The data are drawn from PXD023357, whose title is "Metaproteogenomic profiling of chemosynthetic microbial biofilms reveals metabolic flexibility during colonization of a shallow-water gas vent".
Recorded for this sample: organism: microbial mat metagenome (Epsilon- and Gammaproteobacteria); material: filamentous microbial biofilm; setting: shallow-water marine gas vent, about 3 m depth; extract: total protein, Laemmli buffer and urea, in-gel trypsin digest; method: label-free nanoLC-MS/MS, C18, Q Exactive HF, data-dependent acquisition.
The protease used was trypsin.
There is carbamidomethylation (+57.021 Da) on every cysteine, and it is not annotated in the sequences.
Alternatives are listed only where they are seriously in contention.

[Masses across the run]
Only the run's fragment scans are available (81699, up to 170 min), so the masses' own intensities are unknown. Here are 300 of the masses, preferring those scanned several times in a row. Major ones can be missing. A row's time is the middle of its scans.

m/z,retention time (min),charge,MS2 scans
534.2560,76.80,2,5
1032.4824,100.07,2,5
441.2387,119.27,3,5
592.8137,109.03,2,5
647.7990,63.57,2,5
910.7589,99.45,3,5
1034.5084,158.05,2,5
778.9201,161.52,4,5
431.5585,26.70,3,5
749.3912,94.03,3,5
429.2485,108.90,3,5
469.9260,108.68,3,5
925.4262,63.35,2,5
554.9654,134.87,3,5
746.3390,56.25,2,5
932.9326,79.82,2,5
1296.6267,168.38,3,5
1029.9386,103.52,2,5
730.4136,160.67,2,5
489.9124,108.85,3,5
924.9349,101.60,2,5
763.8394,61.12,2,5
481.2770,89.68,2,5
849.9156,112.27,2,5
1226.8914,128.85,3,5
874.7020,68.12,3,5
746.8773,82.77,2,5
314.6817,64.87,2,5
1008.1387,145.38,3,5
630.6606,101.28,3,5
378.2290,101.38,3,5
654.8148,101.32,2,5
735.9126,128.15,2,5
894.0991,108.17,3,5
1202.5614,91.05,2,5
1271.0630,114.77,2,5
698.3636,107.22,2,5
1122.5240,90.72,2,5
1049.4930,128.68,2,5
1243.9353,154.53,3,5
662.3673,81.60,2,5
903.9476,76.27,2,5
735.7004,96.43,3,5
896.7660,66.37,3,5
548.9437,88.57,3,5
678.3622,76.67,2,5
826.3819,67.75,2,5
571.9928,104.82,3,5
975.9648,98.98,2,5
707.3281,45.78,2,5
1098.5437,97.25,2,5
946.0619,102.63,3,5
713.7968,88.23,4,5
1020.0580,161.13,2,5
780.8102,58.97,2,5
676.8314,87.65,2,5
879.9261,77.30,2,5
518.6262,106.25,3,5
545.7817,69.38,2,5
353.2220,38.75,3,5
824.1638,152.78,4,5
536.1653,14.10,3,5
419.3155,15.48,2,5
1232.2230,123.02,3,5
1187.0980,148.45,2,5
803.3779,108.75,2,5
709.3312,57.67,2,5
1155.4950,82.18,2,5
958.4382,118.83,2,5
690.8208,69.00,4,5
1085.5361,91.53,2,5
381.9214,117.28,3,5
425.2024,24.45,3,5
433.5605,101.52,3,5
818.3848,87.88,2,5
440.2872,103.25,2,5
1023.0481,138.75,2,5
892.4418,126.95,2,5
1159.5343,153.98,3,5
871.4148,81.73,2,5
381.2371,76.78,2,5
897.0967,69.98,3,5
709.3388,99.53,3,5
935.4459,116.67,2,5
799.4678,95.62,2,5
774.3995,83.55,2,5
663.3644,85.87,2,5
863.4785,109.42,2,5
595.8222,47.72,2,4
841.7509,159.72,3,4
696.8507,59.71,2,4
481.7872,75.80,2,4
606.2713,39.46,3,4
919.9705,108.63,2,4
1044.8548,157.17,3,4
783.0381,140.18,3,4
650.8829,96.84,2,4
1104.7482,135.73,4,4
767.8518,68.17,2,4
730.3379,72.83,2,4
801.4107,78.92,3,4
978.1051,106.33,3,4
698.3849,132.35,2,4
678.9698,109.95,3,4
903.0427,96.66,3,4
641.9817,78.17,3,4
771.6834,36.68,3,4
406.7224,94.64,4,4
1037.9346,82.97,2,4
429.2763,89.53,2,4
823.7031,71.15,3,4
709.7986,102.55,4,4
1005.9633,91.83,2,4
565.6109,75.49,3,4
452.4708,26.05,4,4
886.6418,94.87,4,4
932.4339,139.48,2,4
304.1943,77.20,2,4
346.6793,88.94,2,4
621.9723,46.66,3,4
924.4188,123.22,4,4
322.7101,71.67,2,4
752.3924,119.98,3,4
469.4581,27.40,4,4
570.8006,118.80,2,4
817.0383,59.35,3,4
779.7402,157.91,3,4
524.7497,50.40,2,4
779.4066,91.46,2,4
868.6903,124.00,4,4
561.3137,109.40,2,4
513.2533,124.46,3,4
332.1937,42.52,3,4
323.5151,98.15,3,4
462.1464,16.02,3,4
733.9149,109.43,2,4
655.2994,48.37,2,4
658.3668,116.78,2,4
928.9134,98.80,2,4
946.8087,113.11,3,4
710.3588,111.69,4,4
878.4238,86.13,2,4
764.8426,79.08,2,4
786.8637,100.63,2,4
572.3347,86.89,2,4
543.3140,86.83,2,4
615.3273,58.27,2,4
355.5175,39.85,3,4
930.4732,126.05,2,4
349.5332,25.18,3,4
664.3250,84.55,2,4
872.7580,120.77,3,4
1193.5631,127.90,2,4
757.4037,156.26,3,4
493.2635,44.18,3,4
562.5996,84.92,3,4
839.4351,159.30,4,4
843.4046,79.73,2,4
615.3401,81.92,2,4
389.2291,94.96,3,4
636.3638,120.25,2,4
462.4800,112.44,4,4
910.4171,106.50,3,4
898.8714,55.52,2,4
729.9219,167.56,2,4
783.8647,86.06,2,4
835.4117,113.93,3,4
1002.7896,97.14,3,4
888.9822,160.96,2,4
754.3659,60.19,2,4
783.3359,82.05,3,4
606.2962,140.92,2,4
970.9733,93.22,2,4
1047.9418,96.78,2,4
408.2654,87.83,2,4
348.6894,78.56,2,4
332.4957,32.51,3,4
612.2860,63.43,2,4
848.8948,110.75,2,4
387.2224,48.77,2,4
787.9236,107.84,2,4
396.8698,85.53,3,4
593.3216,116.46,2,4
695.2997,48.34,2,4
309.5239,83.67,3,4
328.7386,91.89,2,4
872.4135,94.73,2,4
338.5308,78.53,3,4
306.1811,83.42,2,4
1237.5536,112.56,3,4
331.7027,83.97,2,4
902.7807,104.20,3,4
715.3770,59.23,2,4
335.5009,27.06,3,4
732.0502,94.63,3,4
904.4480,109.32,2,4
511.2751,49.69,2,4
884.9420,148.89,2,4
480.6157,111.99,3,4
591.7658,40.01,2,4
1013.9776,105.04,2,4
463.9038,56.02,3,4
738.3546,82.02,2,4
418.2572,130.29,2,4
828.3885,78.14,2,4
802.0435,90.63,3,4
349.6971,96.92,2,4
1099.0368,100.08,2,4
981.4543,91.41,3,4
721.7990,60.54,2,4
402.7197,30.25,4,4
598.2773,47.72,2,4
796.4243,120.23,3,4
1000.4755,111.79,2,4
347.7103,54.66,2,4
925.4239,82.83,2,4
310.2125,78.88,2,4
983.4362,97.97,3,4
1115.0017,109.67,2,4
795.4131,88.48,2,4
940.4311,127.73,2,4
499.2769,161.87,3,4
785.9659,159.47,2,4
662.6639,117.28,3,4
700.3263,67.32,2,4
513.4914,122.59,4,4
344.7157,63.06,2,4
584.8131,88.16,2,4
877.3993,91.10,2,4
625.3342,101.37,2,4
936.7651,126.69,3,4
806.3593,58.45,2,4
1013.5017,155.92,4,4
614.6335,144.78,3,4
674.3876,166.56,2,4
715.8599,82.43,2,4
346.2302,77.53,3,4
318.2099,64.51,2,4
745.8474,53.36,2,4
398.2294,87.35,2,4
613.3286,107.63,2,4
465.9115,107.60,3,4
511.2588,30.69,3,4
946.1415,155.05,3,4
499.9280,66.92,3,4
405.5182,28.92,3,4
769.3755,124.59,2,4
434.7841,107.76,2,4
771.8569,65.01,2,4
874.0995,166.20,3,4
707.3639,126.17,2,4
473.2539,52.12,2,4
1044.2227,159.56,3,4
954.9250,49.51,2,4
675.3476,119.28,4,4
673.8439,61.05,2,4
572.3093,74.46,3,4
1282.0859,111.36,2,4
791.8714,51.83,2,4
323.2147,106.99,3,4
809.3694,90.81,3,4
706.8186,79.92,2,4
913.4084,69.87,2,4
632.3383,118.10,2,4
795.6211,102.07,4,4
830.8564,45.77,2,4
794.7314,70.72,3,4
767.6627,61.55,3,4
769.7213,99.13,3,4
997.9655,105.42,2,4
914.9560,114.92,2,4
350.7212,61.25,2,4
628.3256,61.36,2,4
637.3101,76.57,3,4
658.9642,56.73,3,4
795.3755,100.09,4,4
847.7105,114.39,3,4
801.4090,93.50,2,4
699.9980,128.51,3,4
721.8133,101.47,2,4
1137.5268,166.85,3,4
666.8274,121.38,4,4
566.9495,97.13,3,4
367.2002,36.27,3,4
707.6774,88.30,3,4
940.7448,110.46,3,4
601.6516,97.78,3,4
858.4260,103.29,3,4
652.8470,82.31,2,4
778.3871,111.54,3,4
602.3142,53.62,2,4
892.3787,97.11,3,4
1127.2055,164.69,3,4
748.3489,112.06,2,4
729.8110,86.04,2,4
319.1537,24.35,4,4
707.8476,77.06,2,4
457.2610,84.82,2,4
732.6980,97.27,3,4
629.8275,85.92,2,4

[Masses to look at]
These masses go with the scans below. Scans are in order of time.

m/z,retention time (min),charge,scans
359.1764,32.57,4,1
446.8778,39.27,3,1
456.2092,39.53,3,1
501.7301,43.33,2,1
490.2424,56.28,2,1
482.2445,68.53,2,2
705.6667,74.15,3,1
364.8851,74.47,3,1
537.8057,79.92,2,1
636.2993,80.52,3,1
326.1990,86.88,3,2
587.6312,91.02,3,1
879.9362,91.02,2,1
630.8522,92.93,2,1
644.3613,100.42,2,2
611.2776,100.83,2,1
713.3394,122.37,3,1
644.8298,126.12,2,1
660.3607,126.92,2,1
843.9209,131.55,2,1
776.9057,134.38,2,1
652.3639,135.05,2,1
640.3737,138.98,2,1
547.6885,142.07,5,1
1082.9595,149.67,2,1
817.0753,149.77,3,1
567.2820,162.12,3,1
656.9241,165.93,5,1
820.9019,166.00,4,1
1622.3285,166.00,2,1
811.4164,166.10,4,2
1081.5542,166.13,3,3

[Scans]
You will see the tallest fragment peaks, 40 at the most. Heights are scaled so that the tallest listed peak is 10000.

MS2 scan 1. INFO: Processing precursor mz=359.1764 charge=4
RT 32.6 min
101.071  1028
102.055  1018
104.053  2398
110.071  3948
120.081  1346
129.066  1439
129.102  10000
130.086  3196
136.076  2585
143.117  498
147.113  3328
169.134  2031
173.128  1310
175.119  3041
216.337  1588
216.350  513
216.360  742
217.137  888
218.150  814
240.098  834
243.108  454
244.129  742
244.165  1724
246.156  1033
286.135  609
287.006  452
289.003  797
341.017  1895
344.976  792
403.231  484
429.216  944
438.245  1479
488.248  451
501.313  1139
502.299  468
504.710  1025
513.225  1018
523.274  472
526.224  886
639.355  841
Fragment ions:
- 101.071: immonium Q
- 102.055: immonium E
- 104.053: immonium M
- 110.071: immonium H
- 129.102: y1-H2O
- 130.086: y1-NH3
- 136.076: immonium Y
- 147.113: y1
- 502.299: y4
- 523.274: y8++
- 639.355: y5
Peptide call: MEQDKYHQNLK
Assignment confidence: probable, 90%

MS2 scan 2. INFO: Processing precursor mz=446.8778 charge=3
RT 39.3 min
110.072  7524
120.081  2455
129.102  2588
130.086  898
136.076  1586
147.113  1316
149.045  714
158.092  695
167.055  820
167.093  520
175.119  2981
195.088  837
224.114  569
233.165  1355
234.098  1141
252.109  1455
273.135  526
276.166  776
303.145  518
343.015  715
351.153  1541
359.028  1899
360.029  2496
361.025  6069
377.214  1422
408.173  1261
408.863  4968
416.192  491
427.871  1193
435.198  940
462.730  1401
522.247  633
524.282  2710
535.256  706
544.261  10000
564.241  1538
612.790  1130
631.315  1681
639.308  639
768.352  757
Fragment ions:
- 110.072: immonium H
- 120.081: immonium F
- 136.076: immonium Y
- 158.092: y1-NH3
- 167.093: int. GH-CO
- 175.119: y1
- 195.088: int. GH
- 224.114: a3
- 234.098: b3-H2O
- 252.109: b3
- 276.166: y2
- 377.214: y3
- 408.173: b7++
- 408.863: y9+++
- 427.871: y10+++
- 462.730: y7++
- 524.282: y4
- 535.256: y8-H2O++
- 544.261: y8++
- 564.241: int. YRED
- 612.790: y9++
- 639.308: y5
- 768.352: y6
Peptide call: GGHYREDFTTR
Assignment confidence: secure, 99%

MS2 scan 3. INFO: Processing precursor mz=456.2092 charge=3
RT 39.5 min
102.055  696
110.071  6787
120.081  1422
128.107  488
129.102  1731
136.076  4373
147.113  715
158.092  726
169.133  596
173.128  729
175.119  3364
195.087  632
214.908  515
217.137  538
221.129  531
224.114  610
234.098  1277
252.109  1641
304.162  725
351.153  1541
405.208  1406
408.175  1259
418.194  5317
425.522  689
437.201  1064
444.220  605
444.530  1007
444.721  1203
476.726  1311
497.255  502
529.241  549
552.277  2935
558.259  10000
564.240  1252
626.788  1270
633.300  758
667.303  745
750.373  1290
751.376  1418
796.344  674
Against scan 2, this peptide measures about 27.99 Da heavier. The peaks in common include that scan's b3, b7++ and y1. Shifted by that mass: scan 2's y2 to 304.162, y3 to 405.208, y4 to 552.277, y5 to 667.303, y6 to 796.344.
Fragment ions:
- 102.055: immonium E
- 110.071: immonium H
- 120.081: immonium F
- 136.076: immonium Y
- 158.092: y1-NH3
- 175.119: y1
- 195.087: int. GH
- 224.114: a3
- 234.098: b3-H2O
- 252.109: b3
- 304.162: y2
- 405.208: y3
- 408.175: b7++
- 418.194: y9+++
- 437.201: y10+++
- 476.726: y7++
- 552.277: y4
- 558.259: y8++
- 564.240: int. YRED
- 626.788: y9++
- 667.303: y5
- 796.344: y6
Peptide call: GGHYREDFTT[Formyl]R
Assignment confidence: favoured, 80%
Alternative assignments: GGHYREDFT[Formyl]TR (outside chance, 10%)
Positional isomers that this scan does not fully resolve.

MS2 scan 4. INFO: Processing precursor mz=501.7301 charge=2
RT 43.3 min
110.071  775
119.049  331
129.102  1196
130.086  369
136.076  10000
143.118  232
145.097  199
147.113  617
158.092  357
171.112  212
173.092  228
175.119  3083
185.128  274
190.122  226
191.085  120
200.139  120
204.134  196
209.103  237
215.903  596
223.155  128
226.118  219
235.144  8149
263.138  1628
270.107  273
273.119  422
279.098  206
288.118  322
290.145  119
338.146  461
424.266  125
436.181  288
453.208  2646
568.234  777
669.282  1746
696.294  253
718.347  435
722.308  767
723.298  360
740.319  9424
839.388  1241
Fragment ions:
- 136.076: immonium Y
- 143.118: int. VA-CO
- 145.097: int. AT-CO
- 158.092: y1-NH3
- 171.112: int. VA
- 173.092: int. AT
- 175.119: y1
- 235.144: a2
- 263.138: b2
- 270.107: int. ATD-H2O
- 273.119: y2-NH3
- 279.098: int. DY
- 288.118: int. ATD
- 290.145: y2
- 436.181: y3-NH3
- 453.208: y3
- 568.234: y4
- 669.282: y5
- 722.308: y6-H2O
- 723.298: y6-NH3
- 740.319: y6
- 839.388: y7
Peptide call: YVATDYDR
Assignment confidence: secure, 99%

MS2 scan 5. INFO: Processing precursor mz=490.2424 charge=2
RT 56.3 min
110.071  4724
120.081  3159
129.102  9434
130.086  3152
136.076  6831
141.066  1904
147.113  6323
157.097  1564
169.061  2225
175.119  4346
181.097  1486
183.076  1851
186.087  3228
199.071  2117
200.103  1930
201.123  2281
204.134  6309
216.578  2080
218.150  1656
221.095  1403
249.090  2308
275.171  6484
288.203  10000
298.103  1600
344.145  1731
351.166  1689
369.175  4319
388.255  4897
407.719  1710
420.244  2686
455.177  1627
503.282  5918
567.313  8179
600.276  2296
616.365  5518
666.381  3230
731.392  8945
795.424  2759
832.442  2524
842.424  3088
Fragment ions:
- 129.102: y1-H2O
- 130.086: y1-NH3
- 147.113: y1
- 204.134: y2
- 221.095: a2
- 249.090: b2
- 275.171: y3
- 344.145: int. DLD
- 388.255: y4
- 407.719: y8-H2O++
- 503.282: y5
- 616.365: y6
- 731.392: y7
- 832.442: y8
Peptide call: M[Oxidation]TDLDLAGK
Assignment confidence: favoured, 80%
Alternative assignments: M[Oxidation]TDIDLAGK (outside chance, 20%)
Leucine and isoleucine cannot be told apart here.

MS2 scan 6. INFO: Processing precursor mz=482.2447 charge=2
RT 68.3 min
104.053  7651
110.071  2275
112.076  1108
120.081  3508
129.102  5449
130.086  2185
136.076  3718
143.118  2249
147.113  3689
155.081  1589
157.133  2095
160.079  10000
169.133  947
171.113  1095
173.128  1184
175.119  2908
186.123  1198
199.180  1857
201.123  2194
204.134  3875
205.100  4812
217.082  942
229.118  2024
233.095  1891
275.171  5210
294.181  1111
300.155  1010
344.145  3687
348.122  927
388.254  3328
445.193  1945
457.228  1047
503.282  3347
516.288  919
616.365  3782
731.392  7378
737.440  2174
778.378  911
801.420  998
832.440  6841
Fragment ions:
- 104.053: immonium M
- 129.102: y1-H2O
- 130.086: y1-NH3
- 147.113: y1
- 186.123: y2-H2O
- 201.123: int. DL-CO
- 204.134: y2
- 205.100: a2
- 217.082: int. TD
- 229.118: int. DL
- 233.095: b2
- 275.171: y3
- 300.155: int. DLA
- 344.145: int. DLD
- 348.122: b3
- 388.254: y4
- 445.193: int. TDLD
- 457.228: int. DLDL
- 503.282: y5
- 616.365: y6
- 731.392: y7
- 832.440: y8
Peptide call: MTDLDLAGK
Assignment confidence: favoured, 80%
Alternative assignments: MTDIDLAGK (outside chance, 20%)
Leucine and isoleucine cannot be told apart here.

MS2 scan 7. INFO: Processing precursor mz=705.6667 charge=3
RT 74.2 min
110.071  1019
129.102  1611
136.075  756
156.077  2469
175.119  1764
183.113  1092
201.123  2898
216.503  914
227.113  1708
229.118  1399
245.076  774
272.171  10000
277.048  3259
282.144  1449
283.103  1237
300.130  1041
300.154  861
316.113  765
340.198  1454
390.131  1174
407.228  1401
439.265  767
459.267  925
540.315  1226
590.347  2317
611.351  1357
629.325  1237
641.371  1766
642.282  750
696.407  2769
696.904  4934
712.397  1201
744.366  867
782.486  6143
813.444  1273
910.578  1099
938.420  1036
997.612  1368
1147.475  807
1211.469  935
Fragment ions:
- 110.071: immonium H
- 156.077: y1
- 201.123: a2
- 227.113: y2
- 229.118: b2
- 282.144: b3-H2O
- 300.154: b3
- 316.113: int. ADE
- 340.198: y3
- 407.228: y8++
- 439.265: y4
- 540.315: y5
- 611.351: y6
- 712.397: y7
- 813.444: y8
Peptide call: EVAANTADEAGDGTTTATVLAH
Assignment confidence: probable, 90%

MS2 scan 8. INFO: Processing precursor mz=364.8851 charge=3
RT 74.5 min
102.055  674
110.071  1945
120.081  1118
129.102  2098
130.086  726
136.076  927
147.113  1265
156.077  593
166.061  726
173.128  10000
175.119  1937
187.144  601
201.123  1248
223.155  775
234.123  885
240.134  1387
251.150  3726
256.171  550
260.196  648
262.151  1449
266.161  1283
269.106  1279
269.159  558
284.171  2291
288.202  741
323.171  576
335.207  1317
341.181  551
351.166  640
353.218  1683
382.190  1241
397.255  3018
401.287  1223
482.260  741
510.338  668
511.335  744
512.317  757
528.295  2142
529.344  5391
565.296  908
Fragment ions:
- 102.055: immonium E
- 110.071: immonium H
- 129.102: y1-H2O
- 130.086: y1-NH3
- 147.113: y1
- 240.134: b2
- 266.161: y2-H2O
- 284.171: y2
- 335.207: b3-H2O
- 353.218: b3
- 397.255: y3
- 482.260: b4
- 510.338: y4
- 565.296: b5-H2O
Peptide call: [Gln->pyro-Glu]-QKLETILHK
Assignment confidence: secure, 99%

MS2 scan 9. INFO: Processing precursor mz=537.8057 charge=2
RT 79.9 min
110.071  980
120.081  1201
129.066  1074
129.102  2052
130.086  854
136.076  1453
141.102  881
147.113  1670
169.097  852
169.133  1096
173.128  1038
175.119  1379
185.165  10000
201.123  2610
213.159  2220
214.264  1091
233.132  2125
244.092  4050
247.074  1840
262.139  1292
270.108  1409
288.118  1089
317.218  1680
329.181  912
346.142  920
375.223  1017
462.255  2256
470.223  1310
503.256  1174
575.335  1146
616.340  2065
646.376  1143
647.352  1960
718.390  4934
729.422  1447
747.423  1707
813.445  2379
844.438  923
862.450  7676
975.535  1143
Fragment ions:
- 129.102: y1-H2O
- 130.086: y1-NH3
- 147.113: y1
- 173.128: int. LS-CO
- 185.165: a2
- 201.123: int. LS
- 213.159: b2
- 262.139: y2
- 270.108: int. DTA-H2O
- 288.118: int. DTA
- 375.223: y3
- 462.255: y4
- 575.335: y5
- 646.376: y6
- 747.423: y7
- 844.438: y8-H2O
- 862.450: y8
- 975.535: y9
Peptide call: VIDTALSIDK
Assignment confidence: secure, 99%

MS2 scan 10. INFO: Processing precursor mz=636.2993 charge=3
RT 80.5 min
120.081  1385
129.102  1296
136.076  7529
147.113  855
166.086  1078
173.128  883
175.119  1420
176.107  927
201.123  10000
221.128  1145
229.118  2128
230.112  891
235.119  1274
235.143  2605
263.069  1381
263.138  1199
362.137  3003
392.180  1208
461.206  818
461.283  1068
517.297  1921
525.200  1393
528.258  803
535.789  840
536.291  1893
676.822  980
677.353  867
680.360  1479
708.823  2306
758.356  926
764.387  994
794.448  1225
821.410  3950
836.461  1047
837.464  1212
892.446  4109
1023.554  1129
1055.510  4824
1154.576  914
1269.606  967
Fragment ions:
- 136.076: immonium Y
- 175.119: y1
- 201.123: a2
- 229.118: b2
- 235.143: int. YV-CO
- 263.069: int. M[Oxidation]D
- 263.138: int. YV
- 362.137: int. VM[Oxidation]D
- 392.180: b3
- 461.206: int. VM[Oxidation]DV
- 461.283: y4
- 525.200: int. YVM[Oxidation]D
- 528.258: y10++
- 676.822: y13-CH4SO++
- 677.353: y6
- 708.823: y13++
- 758.356: y14++
- 764.387: y7
- 821.410: y8
- 892.446: y9
- 1055.510: y10
- 1154.576: y11
- 1269.606: y12
Peptide call: DIYVM[Oxidation]DVYAGSSEASKR
Assignment confidence: secure, 99%

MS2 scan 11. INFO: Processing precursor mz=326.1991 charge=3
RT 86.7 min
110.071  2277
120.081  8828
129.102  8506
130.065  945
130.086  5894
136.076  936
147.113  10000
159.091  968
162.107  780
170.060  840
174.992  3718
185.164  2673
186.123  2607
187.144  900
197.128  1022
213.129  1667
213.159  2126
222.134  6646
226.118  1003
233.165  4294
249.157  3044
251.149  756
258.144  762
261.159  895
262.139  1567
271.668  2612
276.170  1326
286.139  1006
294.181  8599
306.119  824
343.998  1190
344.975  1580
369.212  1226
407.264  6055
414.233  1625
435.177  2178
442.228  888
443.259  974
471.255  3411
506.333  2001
Fragment ions:
- 120.081: immonium F
- 129.102: y1-H2O
- 130.086: y1-NH3
- 147.113: y1
- 185.164: int. LV-CO
- 186.123: b2
- 213.159: int. LV
- 233.165: int. LF-CO
- 261.159: int. LF
- 276.170: y2-H2O
- 286.139: int. N[Deamidated]GL
- 294.181: y2
- 407.264: y3
- 414.233: int. KN[Deamidated]GL
- 443.259: a5
- 471.255: b5
- 506.333: y4
Peptide call: GKN[Deamidated]GLVLFK
Assignment confidence: probable, 95%

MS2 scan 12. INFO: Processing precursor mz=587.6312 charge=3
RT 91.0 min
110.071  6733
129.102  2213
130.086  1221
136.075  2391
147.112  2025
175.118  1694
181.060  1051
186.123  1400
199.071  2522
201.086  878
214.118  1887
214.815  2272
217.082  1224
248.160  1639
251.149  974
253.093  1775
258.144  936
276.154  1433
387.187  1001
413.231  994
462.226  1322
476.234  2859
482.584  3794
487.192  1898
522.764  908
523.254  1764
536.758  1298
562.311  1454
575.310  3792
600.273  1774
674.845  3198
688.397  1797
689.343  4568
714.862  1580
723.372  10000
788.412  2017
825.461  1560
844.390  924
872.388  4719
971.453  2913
Fragment ions:
- 110.071: immonium H
- 129.102: y1-H2O
- 130.086: y1-NH3
- 136.075: immonium Y
- 147.112: y1
- 186.123: int. NV-CO
- 201.086: int. AE
- 214.118: int. NV
- 251.149: int. HI
- 258.144: y2-H2O
- 276.154: y2
- 387.187: y3-H2O
- 476.234: y4
- 487.192: b4
- 600.273: b5
- 689.343: y6
- 788.412: y7
- 844.390: a8
- 872.388: b8
- 971.453: b9
Peptide call: DAYHITGNVVNVAEEK isolated at M+2
Assignment confidence: secure, 99%

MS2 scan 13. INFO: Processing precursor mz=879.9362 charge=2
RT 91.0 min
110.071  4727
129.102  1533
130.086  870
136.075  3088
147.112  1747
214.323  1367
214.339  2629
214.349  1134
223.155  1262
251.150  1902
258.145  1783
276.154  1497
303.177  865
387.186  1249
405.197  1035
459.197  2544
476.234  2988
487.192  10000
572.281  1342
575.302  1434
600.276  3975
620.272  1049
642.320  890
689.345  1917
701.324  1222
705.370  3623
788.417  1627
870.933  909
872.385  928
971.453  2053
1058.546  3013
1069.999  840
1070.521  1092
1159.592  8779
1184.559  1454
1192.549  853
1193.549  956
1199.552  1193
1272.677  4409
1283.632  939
Fragment ions:
- 110.071: immonium H
- 129.102: y1-H2O
- 130.086: y1-NH3
- 136.075: immonium Y
- 147.112: y1
- 223.155: int. HI-CO
- 251.150: int. HI
- 258.145: y2-H2O
- 276.154: y2
- 387.186: y3-H2O
- 405.197: y3
- 459.197: a4
- 476.234: y4
- 487.192: b4
- 572.281: a5
- 575.302: y5
- 600.276: b5
- 642.320: b12++
- 689.345: y6
- 701.324: b6
- 705.370: y13++
- 788.417: y7
- 870.933: prec-H2O++
- 872.385: b8
- 971.453: b9
- 1058.546: y10
- 1070.521: b10
- 1159.592: y11
- 1184.559: b11
- 1272.677: y12
- 1283.632: b12
Peptide call: DAYHITGNVVNVAEEK
Assignment confidence: secure, 99%

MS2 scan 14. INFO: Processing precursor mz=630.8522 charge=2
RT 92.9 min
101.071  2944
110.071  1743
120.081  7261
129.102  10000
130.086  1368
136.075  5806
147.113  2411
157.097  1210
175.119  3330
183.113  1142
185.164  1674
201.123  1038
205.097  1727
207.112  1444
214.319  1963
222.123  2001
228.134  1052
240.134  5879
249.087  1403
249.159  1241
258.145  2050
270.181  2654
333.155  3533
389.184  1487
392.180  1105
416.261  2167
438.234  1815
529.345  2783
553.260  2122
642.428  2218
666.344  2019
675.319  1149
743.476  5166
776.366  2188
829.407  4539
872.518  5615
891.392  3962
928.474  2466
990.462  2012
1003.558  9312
Fragment ions:
- 175.119: y1
- 240.134: b2-H2O
- 258.145: b2
- 389.184: b3
- 416.261: y4
- 529.345: y5
- 642.428: y6
- 743.476: y7
- 872.518: y8
- 1003.558: y9
Peptide call: EKMETLLAVAR
Assignment confidence: secure, 99%

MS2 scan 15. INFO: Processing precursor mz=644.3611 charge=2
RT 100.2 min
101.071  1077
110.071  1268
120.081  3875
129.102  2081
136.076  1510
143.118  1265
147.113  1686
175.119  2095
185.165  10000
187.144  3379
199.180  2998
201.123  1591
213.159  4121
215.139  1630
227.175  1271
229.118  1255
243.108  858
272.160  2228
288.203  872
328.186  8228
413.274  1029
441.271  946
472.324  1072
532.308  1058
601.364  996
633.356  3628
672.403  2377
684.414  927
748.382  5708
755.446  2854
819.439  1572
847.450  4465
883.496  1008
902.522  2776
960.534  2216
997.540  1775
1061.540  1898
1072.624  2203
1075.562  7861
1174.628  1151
Fragment ions:
- 129.102: y1-H2O
- 147.113: y1
- 185.165: a2
- 187.144: int. TL-CO
- 201.123: int. DL-CO
- 213.159: b2
- 215.139: int. TL
- 229.118: int. DL
- 328.186: b3
- 413.274: a4
- 441.271: b4
- 532.308: y5
- 633.356: y6
- 748.382: y7
- 847.450: y8
- 960.534: y9
- 1075.562: y10
- 1174.628: y11
Peptide call: IVDLVDTGNTLK
Assignment confidence: secure, 99%

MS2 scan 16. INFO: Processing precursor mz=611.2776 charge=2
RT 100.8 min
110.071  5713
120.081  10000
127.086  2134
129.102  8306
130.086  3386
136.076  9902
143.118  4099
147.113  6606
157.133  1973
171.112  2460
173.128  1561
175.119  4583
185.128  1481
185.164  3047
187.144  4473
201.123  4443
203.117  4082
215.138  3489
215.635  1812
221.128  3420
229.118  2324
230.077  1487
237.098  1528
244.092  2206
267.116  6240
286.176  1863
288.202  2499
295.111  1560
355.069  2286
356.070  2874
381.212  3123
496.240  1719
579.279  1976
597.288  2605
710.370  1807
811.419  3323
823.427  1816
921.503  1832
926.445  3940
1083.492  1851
Fragment ions:
- 120.081: immonium F
- 129.102: y1-H2O
- 130.086: y1-NH3
- 147.113: y1
- 267.116: a2
- 295.111: b2
- 381.212: y3
- 496.240: y4
- 579.279: y5-H2O
- 597.288: y5
- 710.370: y6
- 811.419: y7
- 926.445: y8
Peptide call: M[Oxidation]FDTLTDSFK isolated at M+1
Assignment confidence: probable, 90%

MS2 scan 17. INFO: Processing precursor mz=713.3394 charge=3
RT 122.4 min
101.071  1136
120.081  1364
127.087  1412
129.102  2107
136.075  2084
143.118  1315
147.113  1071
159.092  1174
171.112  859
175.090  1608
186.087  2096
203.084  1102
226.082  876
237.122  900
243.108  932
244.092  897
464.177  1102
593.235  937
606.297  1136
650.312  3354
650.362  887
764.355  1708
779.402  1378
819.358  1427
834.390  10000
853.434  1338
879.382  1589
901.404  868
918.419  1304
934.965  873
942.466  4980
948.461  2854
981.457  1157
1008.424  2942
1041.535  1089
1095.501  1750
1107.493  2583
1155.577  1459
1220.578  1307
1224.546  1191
Fragment ions:
- 101.071: immonium Q
- 129.102: y1-H2O
- 136.075: immonium Y
- 147.113: y1
- 186.087: b2
- 464.177: b4
- 650.312: y5
- 764.355: y6
- 819.358: b7
- 879.382: y7
- 901.404: b8-NH3
- 1008.424: y8
- 1107.493: y9
- 1220.578: y10
Peptide call: ANYDIQNVLVEDNPNYEK
Assignment confidence: secure, 99%

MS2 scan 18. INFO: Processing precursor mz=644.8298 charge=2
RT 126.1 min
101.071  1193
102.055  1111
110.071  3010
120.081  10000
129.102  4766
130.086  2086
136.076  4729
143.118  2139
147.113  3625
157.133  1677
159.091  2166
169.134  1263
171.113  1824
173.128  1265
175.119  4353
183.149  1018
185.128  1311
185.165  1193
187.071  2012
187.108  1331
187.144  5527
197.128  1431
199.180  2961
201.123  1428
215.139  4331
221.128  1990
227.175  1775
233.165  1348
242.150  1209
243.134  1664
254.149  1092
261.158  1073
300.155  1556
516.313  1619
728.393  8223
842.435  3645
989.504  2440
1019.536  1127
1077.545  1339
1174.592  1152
Fragment ions:
- 102.055: a1
- 120.081: immonium F
- 175.119: y1
- 187.071: b2
- 300.155: b3
- 516.313: y4
- 728.393: y6
- 842.435: y7
- 989.504: y8
Peptide call: EGLFNPDEVIR
Assignment confidence: probable, 95%

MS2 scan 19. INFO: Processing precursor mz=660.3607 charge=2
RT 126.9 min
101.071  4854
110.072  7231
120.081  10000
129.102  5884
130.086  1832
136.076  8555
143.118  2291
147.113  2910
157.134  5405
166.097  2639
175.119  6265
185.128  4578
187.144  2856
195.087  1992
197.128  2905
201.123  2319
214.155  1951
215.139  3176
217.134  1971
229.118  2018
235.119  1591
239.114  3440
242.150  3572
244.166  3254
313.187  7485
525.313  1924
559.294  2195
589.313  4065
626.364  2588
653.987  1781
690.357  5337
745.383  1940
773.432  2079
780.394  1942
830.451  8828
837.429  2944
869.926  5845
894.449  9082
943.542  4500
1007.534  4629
Fragment ions:
- 101.071: immonium Q
- 120.081: immonium F
- 157.134: a2
- 175.119: y1
- 185.128: b2
- 313.187: b3
- 525.313: y5-CH4SO
- 559.294: y10-H2O++
- 589.313: y5
- 626.364: y6-CH4SO
- 690.357: y6
- 773.432: y7-CH4SO
- 830.451: y8-CH4SO
- 837.429: y7
- 894.449: y8
- 943.542: y9-CH4SO
- 1007.534: y9
Peptide call: ALQLGFTGPM[Oxidation]LR
Assignment confidence: secure, 99%

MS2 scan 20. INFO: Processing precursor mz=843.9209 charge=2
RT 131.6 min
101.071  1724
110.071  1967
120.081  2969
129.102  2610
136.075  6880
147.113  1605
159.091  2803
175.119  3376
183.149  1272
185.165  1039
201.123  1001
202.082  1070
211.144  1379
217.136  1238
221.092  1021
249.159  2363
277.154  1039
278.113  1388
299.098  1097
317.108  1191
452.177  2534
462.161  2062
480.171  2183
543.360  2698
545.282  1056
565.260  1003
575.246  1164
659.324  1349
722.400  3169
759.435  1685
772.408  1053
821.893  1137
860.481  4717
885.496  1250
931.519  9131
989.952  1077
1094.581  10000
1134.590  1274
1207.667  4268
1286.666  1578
Fragment ions:
- 136.075: immonium Y
- 175.119: y1
- 221.092: int. GY
- 249.159: int. YL-CO
- 277.154: int. YL
- 278.113: int. GGY
- 299.098: b4-H2O
- 317.108: b4
- 452.177: a5
- 462.161: b5-H2O
- 480.171: b5
- 543.360: y5
- 575.246: b6-H2O
- 759.435: y7
- 860.481: y8
- 931.519: y9
- 1094.581: y10
- 1207.667: y11
Peptide call: SDGGYLYATTDLAALR
Assignment confidence: secure, 99%

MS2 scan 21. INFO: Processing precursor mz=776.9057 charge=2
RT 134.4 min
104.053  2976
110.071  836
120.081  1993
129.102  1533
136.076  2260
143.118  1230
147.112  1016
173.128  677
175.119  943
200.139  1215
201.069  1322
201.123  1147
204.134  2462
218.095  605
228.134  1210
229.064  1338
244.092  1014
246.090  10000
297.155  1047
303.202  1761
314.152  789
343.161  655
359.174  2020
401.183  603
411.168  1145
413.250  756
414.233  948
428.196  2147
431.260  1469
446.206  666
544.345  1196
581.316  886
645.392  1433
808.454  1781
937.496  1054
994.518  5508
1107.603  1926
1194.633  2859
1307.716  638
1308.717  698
Fragment ions:
- 104.053: immonium M
- 129.102: y1-H2O
- 136.076: immonium Y
- 147.112: y1
- 173.128: int. LS-CO
- 200.139: int. NL-CO
- 201.123: int. LS
- 204.134: y2
- 218.095: a2
- 228.134: int. NL
- 229.064: b2-NH3
- 246.090: b2
- 303.202: y3
- 359.174: b3
- 413.250: y4-H2O
- 414.233: y4-NH3
- 428.196: b4-H2O
- 431.260: y4
- 446.206: b4
- 544.345: y5
- 645.392: y6
- 808.454: y7
- 937.496: y8
- 994.518: y9
- 1107.603: y10
- 1194.633: y11
- 1307.716: y12
- 1308.717: y12 M+1
Peptide call: MNLSLGEYTLQVGK
Assignment confidence: secure, 99%

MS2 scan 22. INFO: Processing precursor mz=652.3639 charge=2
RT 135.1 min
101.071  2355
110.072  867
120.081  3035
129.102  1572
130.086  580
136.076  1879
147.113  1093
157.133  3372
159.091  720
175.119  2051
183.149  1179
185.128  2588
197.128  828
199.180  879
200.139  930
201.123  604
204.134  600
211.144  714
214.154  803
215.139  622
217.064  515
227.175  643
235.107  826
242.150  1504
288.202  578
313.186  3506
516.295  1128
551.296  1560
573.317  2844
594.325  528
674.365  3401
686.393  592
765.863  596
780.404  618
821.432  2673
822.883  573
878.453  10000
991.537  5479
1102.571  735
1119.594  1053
Against scan 19, this peptide measures about 15.99 Da lighter. Shared peaks include that scan's b2, b3 and y1. Moved by the same mass: that scan's y5 to 573.317, y6 to 674.365, y7 to 821.432, y8 to 878.453, y9 to 991.537.
Fragment ions:
- 101.071: immonium Q
- 120.081: immonium F
- 157.133: a2
- 175.119: y1
- 185.128: b2
- 214.154: int. LQ-CO
- 242.150: int. LQ
- 288.202: y2
- 313.186: b3
- 516.295: y4
- 551.296: y10-H2O++
- 573.317: y5
- 674.365: y6
- 821.432: y7
- 878.453: y8
- 991.537: y9
- 1102.571: y10-NH3
- 1119.594: y10
Peptide call: ALQLGFTGPMLR
Assignment confidence: secure, 99%

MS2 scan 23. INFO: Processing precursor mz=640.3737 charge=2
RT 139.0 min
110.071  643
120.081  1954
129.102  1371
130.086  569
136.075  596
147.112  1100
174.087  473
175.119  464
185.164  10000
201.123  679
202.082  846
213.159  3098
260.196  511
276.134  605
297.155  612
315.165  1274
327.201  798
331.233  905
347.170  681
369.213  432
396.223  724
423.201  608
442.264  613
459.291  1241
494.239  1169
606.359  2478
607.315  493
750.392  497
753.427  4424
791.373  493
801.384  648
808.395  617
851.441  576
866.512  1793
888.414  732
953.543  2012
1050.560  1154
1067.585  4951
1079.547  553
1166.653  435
Fragment ions:
- 120.081: immonium F
- 129.102: y1-H2O
- 130.086: y1-NH3
- 147.112: y1
- 174.087: int. NS-CO
- 185.164: a2
- 201.123: int. SL
- 202.082: int. NS
- 213.159: b2
- 260.196: y2
- 276.134: int. FQ
- 297.155: int. NSL-H2O
- 315.165: int. NSL
- 327.201: b3
- 331.233: y3
- 347.170: int. FQA
- 396.223: b4-H2O
- 423.201: int. FFQ
- 442.264: y4-NH3
- 459.291: y4
- 494.239: int. FFQA
- 606.359: y5
- 753.427: y6
- 866.512: y7
- 953.543: y8
- 1050.560: y9-NH3
- 1067.585: y9
- 1166.653: y10
Peptide call: LVNSLFFQAIK
Assignment confidence: probable, 95%
Alternative assignments: LVNSLFFQALK (outside chance, 5%)
Leucine and isoleucine cannot be told apart here.

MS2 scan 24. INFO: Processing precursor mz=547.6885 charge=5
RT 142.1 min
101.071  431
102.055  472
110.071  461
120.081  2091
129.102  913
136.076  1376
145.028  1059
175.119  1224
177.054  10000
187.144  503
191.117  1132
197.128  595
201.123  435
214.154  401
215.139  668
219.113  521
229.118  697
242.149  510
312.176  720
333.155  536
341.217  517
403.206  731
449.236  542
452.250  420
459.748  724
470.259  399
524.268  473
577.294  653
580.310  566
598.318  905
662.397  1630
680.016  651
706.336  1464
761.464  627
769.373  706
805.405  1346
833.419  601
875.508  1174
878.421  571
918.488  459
Fragment ions:
- 101.071: a1
- 102.055: immonium E
- 110.071: immonium H
- 120.081: immonium F
- 175.119: y1
- 187.144: int. TL-CO
- 197.128: int. TL-H2O
- 201.123: int. VE-CO
- 214.154: a2
- 215.139: int. TL
- 229.118: int. VE
- 242.149: b2
- 312.176: y2
- 341.217: b3
- 403.206: y6++
- 449.236: y3
- 452.250: b4-H2O
- 459.748: y7++
- 470.259: b4
- 524.268: y8++
- 577.294: y4
- 580.310: b5-H2O
- 598.318: b5
- 680.016: y17+++
- 706.336: y5
- 769.373: y12++
- 805.405: y6
- 833.419: y13++
- 918.488: y7
Peptide call: QLVEQVSATLKDFDIEIVEQHHR
Assignment confidence: secure, 99%

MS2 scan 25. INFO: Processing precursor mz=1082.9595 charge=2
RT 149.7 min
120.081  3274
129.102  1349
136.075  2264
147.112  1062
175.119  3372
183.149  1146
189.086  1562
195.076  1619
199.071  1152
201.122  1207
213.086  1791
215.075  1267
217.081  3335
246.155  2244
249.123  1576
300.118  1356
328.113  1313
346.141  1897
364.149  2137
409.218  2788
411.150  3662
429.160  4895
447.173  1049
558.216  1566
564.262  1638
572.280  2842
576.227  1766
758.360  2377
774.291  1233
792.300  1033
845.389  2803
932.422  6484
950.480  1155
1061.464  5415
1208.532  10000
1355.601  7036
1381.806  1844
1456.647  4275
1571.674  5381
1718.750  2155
Fragment ions:
- 120.081: immonium F
- 136.075: immonium Y
- 175.119: y1
- 189.086: int. TD-CO
- 199.071: int. TD-H2O
- 213.086: b2-H2O
- 217.081: int. TD
- 246.155: y2
- 249.123: int. TF
- 328.113: b3-H2O
- 346.141: int. DTF-H2O
- 364.149: int. DTF
- 409.218: y3
- 429.160: b4-H2O
- 447.173: b4
- 572.280: y4
- 576.227: b5-H2O
- 758.360: y5
- 792.300: b7-H2O
- 845.389: y6
- 932.422: y7
- 1061.464: y8
- 1208.532: y9
- 1355.601: y10
- 1456.647: y11
- 1571.674: y12
- 1718.750: y13
Peptide call: ETDTFDTFFESSWYYAR
Assignment confidence: secure, 99%

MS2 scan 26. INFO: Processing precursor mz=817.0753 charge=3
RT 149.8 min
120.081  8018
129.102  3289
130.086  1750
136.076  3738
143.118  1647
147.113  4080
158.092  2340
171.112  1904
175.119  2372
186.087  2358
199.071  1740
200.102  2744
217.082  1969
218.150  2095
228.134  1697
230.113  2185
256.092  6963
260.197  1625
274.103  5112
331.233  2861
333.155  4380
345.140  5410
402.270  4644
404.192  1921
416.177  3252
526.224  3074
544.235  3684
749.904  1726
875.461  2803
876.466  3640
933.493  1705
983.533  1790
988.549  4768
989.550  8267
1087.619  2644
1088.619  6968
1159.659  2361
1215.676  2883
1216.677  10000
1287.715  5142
Fragment ions:
- 120.081: immonium F
- 129.102: y1-H2O
- 130.086: y1-NH3
- 147.113: y1
- 158.092: a2
- 186.087: b2
- 218.150: y2
- 331.233: y3
- 333.155: b3
- 402.270: y4
- 404.192: b4
- 749.904: y15++
Peptide call: NAFAVDMAMGGSSNTVLHMLAIAK
Assignment confidence: probable, 90%
Looks chimeric with: DTGAAGAVLNEMVAAIK (2+, m/z 815.93): b2 217.082, y2 260.197, b3 274.103, b4 345.140, b5 416.177, b7 544.235, y8 875.461, y9 988.549, y10 1087.619, y12 1215.676

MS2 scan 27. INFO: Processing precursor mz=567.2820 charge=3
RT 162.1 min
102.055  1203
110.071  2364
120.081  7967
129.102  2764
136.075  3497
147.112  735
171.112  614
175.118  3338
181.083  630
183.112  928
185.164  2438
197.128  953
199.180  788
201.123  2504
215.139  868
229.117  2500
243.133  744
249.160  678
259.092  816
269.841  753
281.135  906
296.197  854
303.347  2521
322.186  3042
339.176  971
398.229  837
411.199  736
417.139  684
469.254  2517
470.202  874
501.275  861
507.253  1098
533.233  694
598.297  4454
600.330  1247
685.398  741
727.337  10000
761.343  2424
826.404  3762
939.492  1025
Fragment ions:
- 102.055: immonium E
- 120.081: immonium F
- 129.102: a2
- 175.118: y1
- 201.123: int. VE-CO
- 215.139: int. EL-CO
- 229.117: int. VE
- 243.133: int. EL
- 259.092: int. EE
- 322.186: y2
- 469.254: y3
- 533.233: b5
- 598.297: y4
- 727.337: y5
- 761.343: b7
- 826.404: y6
- 939.492: y7
Peptide call: VGNFDVELVEEFFR
Assignment confidence: secure, 99%

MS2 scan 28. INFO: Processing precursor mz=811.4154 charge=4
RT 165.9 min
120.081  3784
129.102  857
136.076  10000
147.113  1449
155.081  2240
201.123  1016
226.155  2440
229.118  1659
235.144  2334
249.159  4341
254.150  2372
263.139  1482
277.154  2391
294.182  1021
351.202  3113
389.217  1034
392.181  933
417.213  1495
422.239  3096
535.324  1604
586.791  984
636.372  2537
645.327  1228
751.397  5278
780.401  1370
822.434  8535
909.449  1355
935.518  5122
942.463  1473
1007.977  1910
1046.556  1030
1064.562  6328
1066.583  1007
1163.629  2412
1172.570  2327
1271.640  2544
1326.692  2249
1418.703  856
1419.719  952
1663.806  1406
Fragment ions:
- 120.081: immonium F
- 129.102: y1-H2O
- 136.076: immonium Y
- 147.113: y1
- 155.081: int. PG
- 201.123: int. LS
- 229.118: int. EV
- 235.144: int. VY-CO
- 249.159: a2
- 254.150: int. PGV
- 263.139: int. VY
- 277.154: b2
- 294.182: y2
- 351.202: y3
- 389.217: int. LAGF
- 392.181: int. YVE
- 417.213: int. PGVY
- 422.239: y4
- 535.324: y5
- 586.791: b10++
- 636.372: y6
- 645.327: int. PGVYVE
- 751.397: y7
- 822.434: y8
- 909.449: b17++
- 935.518: y9
- 1046.556: y10-H2O
- 1064.562: y10
- 1163.629: y11
- 1172.570: b10
- 1271.640: b11
- 1326.692: y12
- 1418.703: b12
- 1663.806: b15
Peptide call: YLSQPFHVAEVFTGSPGVYVELADTLAGFK
Assignment confidence: secure, 99%

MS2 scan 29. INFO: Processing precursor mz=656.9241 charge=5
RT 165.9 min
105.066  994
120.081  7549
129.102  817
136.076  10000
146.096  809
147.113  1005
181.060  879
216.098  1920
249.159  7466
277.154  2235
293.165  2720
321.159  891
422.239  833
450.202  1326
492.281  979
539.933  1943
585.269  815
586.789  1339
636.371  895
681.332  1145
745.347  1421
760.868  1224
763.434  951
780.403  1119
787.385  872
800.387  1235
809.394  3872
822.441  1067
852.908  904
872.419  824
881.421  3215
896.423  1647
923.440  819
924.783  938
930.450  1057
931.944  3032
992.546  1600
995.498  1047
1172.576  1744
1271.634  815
Fragment ions:
- 120.081: immonium F
- 129.102: y1-H2O
- 136.076: immonium Y
- 147.113: y1
- 216.098: int. SQ
- 249.159: a2
- 277.154: b2
- 422.239: y4
- 586.789: b10++
- 636.371: y6
- 681.332: int. PFHVAE
- 760.868: y14++
- 800.387: y15-H2O++
- 809.394: y15++
- 822.441: y8
- 852.908: y16++
- 872.419: b16-NH3++
- 881.421: y17++
- 923.440: y18-NH3++
- 930.450: y26+++
- 931.944: y18++
- 1172.576: b10
- 1271.634: b11
Peptide call: YLSQPFHVAEVFTGSPGVYVELADTLAGFK, carrying a calcium ion in place of two protons (+37.947 Da) at an undetermined site
Assignment confidence: uncertain, 40%

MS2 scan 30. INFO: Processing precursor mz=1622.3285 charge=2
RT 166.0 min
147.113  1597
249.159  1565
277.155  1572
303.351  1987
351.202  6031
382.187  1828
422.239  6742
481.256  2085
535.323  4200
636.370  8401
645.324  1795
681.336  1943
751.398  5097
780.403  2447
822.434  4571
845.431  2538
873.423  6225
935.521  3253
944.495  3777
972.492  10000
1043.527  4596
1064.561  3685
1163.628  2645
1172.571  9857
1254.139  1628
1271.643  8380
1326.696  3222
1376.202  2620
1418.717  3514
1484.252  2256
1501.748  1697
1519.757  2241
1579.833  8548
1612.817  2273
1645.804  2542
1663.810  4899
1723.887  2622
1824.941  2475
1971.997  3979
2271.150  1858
Fragment ions:
- 147.113: y1
- 249.159: a2
- 277.155: b2
- 351.202: y3
- 382.187: int. PFH
- 422.239: y4
- 481.256: int. PFHV
- 535.323: y5
- 636.370: y6
- 645.324: int. PGVYVE
- 681.336: int. PFHVAE
- 751.398: y7
- 822.434: y8
- 845.431: a7
- 873.423: b7
- 935.521: y9
- 944.495: a8
- 972.492: b8
- 1043.527: b9
- 1064.561: y10
- 1163.628: y11
- 1172.571: b10
- 1254.139: y24++
- 1271.643: b11
- 1326.696: y12
- 1376.202: y26++
- 1418.717: b12
- 1501.748: b13-H2O
- 1519.757: b13
- 1579.833: y15
- 1612.817: prec-H2O++
- 1645.804: b15-H2O
- 1663.810: b15
- 1723.887: y17
- 1824.941: y18
- 1971.997: y19
- 2271.150: y22
Peptide call: YLSQPFHVAEVFTGSPGVYVELADTLAGFK isolated at M+1
Assignment confidence: secure, 99%

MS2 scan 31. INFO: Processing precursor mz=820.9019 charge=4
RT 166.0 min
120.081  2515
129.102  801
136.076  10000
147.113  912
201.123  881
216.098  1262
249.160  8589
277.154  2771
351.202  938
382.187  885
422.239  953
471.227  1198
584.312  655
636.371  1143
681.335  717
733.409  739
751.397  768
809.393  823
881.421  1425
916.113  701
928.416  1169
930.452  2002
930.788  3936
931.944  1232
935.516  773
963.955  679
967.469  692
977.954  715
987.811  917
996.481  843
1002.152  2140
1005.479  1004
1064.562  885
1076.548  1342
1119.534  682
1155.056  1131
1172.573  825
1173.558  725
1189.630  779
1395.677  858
Fragment ions: -
Peptide call: none found

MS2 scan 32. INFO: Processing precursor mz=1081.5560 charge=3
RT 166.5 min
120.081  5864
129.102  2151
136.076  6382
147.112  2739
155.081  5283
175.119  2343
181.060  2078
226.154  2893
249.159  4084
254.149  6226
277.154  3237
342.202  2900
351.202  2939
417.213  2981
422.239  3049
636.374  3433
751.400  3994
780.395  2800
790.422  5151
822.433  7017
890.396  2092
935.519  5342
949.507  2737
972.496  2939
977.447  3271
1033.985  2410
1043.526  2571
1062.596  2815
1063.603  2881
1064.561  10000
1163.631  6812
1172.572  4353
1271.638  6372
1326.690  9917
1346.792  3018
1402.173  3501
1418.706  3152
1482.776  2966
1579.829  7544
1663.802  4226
The same neutral mass as scan 28, at another charge. Shared peaks include scan 28's y4, y6, y7, y8, y9, y10, y11 and y12.
Fragment ions:
- 120.081: immonium F
- 129.102: y1-H2O
- 136.076: immonium Y
- 147.112: y1
- 155.081: int. PG
- 249.159: a2
- 254.149: int. PGV
- 277.154: b2
- 342.202: int. VEL
- 351.202: y3
- 417.213: int. PGVY
- 422.239: y4
- 636.374: y6
- 751.400: y7
- 790.422: y15++
- 822.433: y8
- 935.519: y9
- 972.496: b8
- 1043.526: b9
- 1064.561: y10
- 1163.631: y11
- 1172.572: b10
- 1271.638: b11
- 1326.690: y12
- 1418.706: b12
- 1482.776: y14
- 1579.829: y15
- 1663.802: b15
Peptide call: YLSQPFHVAEVFTGSPGVYVELADTLAGFK
Assignment confidence: secure, 99%

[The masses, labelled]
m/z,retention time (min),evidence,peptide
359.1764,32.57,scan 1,MEQDKYHQNLK
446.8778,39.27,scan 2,GGHYREDFTTR
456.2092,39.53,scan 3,GGHYREDFTT[Formyl]R (site uncertain)
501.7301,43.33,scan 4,YVATDYDR
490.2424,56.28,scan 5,M[Oxidation]TDLDLAGK (I or L uncertain)
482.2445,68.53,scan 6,MTDLDLAGK (I or L uncertain)
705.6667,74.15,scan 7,EVAANTADEAGDGTTTATVLAH
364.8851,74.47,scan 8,[Gln->pyro-Glu]-QKLETILHK
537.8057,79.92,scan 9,VIDTALSIDK
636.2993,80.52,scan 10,DIYVM[Oxidation]DVYAGSSEASKR
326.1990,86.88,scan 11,GKN[Deamidated]GLVLFK
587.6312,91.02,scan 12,DAYHITGNVVNVAEEK isolated at M+2
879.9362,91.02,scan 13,DAYHITGNVVNVAEEK
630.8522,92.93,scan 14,EKMETLLAVAR
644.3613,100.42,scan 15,IVDLVDTGNTLK
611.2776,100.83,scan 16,M[Oxidation]FDTLTDSFK isolated at M+1
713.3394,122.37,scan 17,ANYDIQNVLVEDNPNYEK
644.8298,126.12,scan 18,EGLFNPDEVIR
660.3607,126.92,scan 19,ALQLGFTGPM[Oxidation]LR
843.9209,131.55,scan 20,SDGGYLYATTDLAALR
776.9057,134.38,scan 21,MNLSLGEYTLQVGK
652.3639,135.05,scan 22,ALQLGFTGPMLR
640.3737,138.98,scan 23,LVNSLFFQAIK
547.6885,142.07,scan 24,QLVEQVSATLKDFDIEIVEQHHR
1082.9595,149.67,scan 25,ETDTFDTFFESSWYYAR
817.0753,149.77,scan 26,NAFAVDMAMGGSSNTVLHMLAIAK
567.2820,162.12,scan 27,VGNFDVELVEEFFR
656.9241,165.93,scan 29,YLSQPFHVAEVFTGSPGVYVELADTLAGFK with a calcium ion in place of two protons (+37.947 Da); the site is not settled (only a guess)
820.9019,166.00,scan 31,no label
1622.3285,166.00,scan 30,YLSQPFHVAEVFTGSPGVYVELADTLAGFK isolated at M+1
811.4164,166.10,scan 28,YLSQPFHVAEVFTGSPGVYVELADTLAGFK
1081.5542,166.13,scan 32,YLSQPFHVAEVFTGSPGVYVELADTLAGFK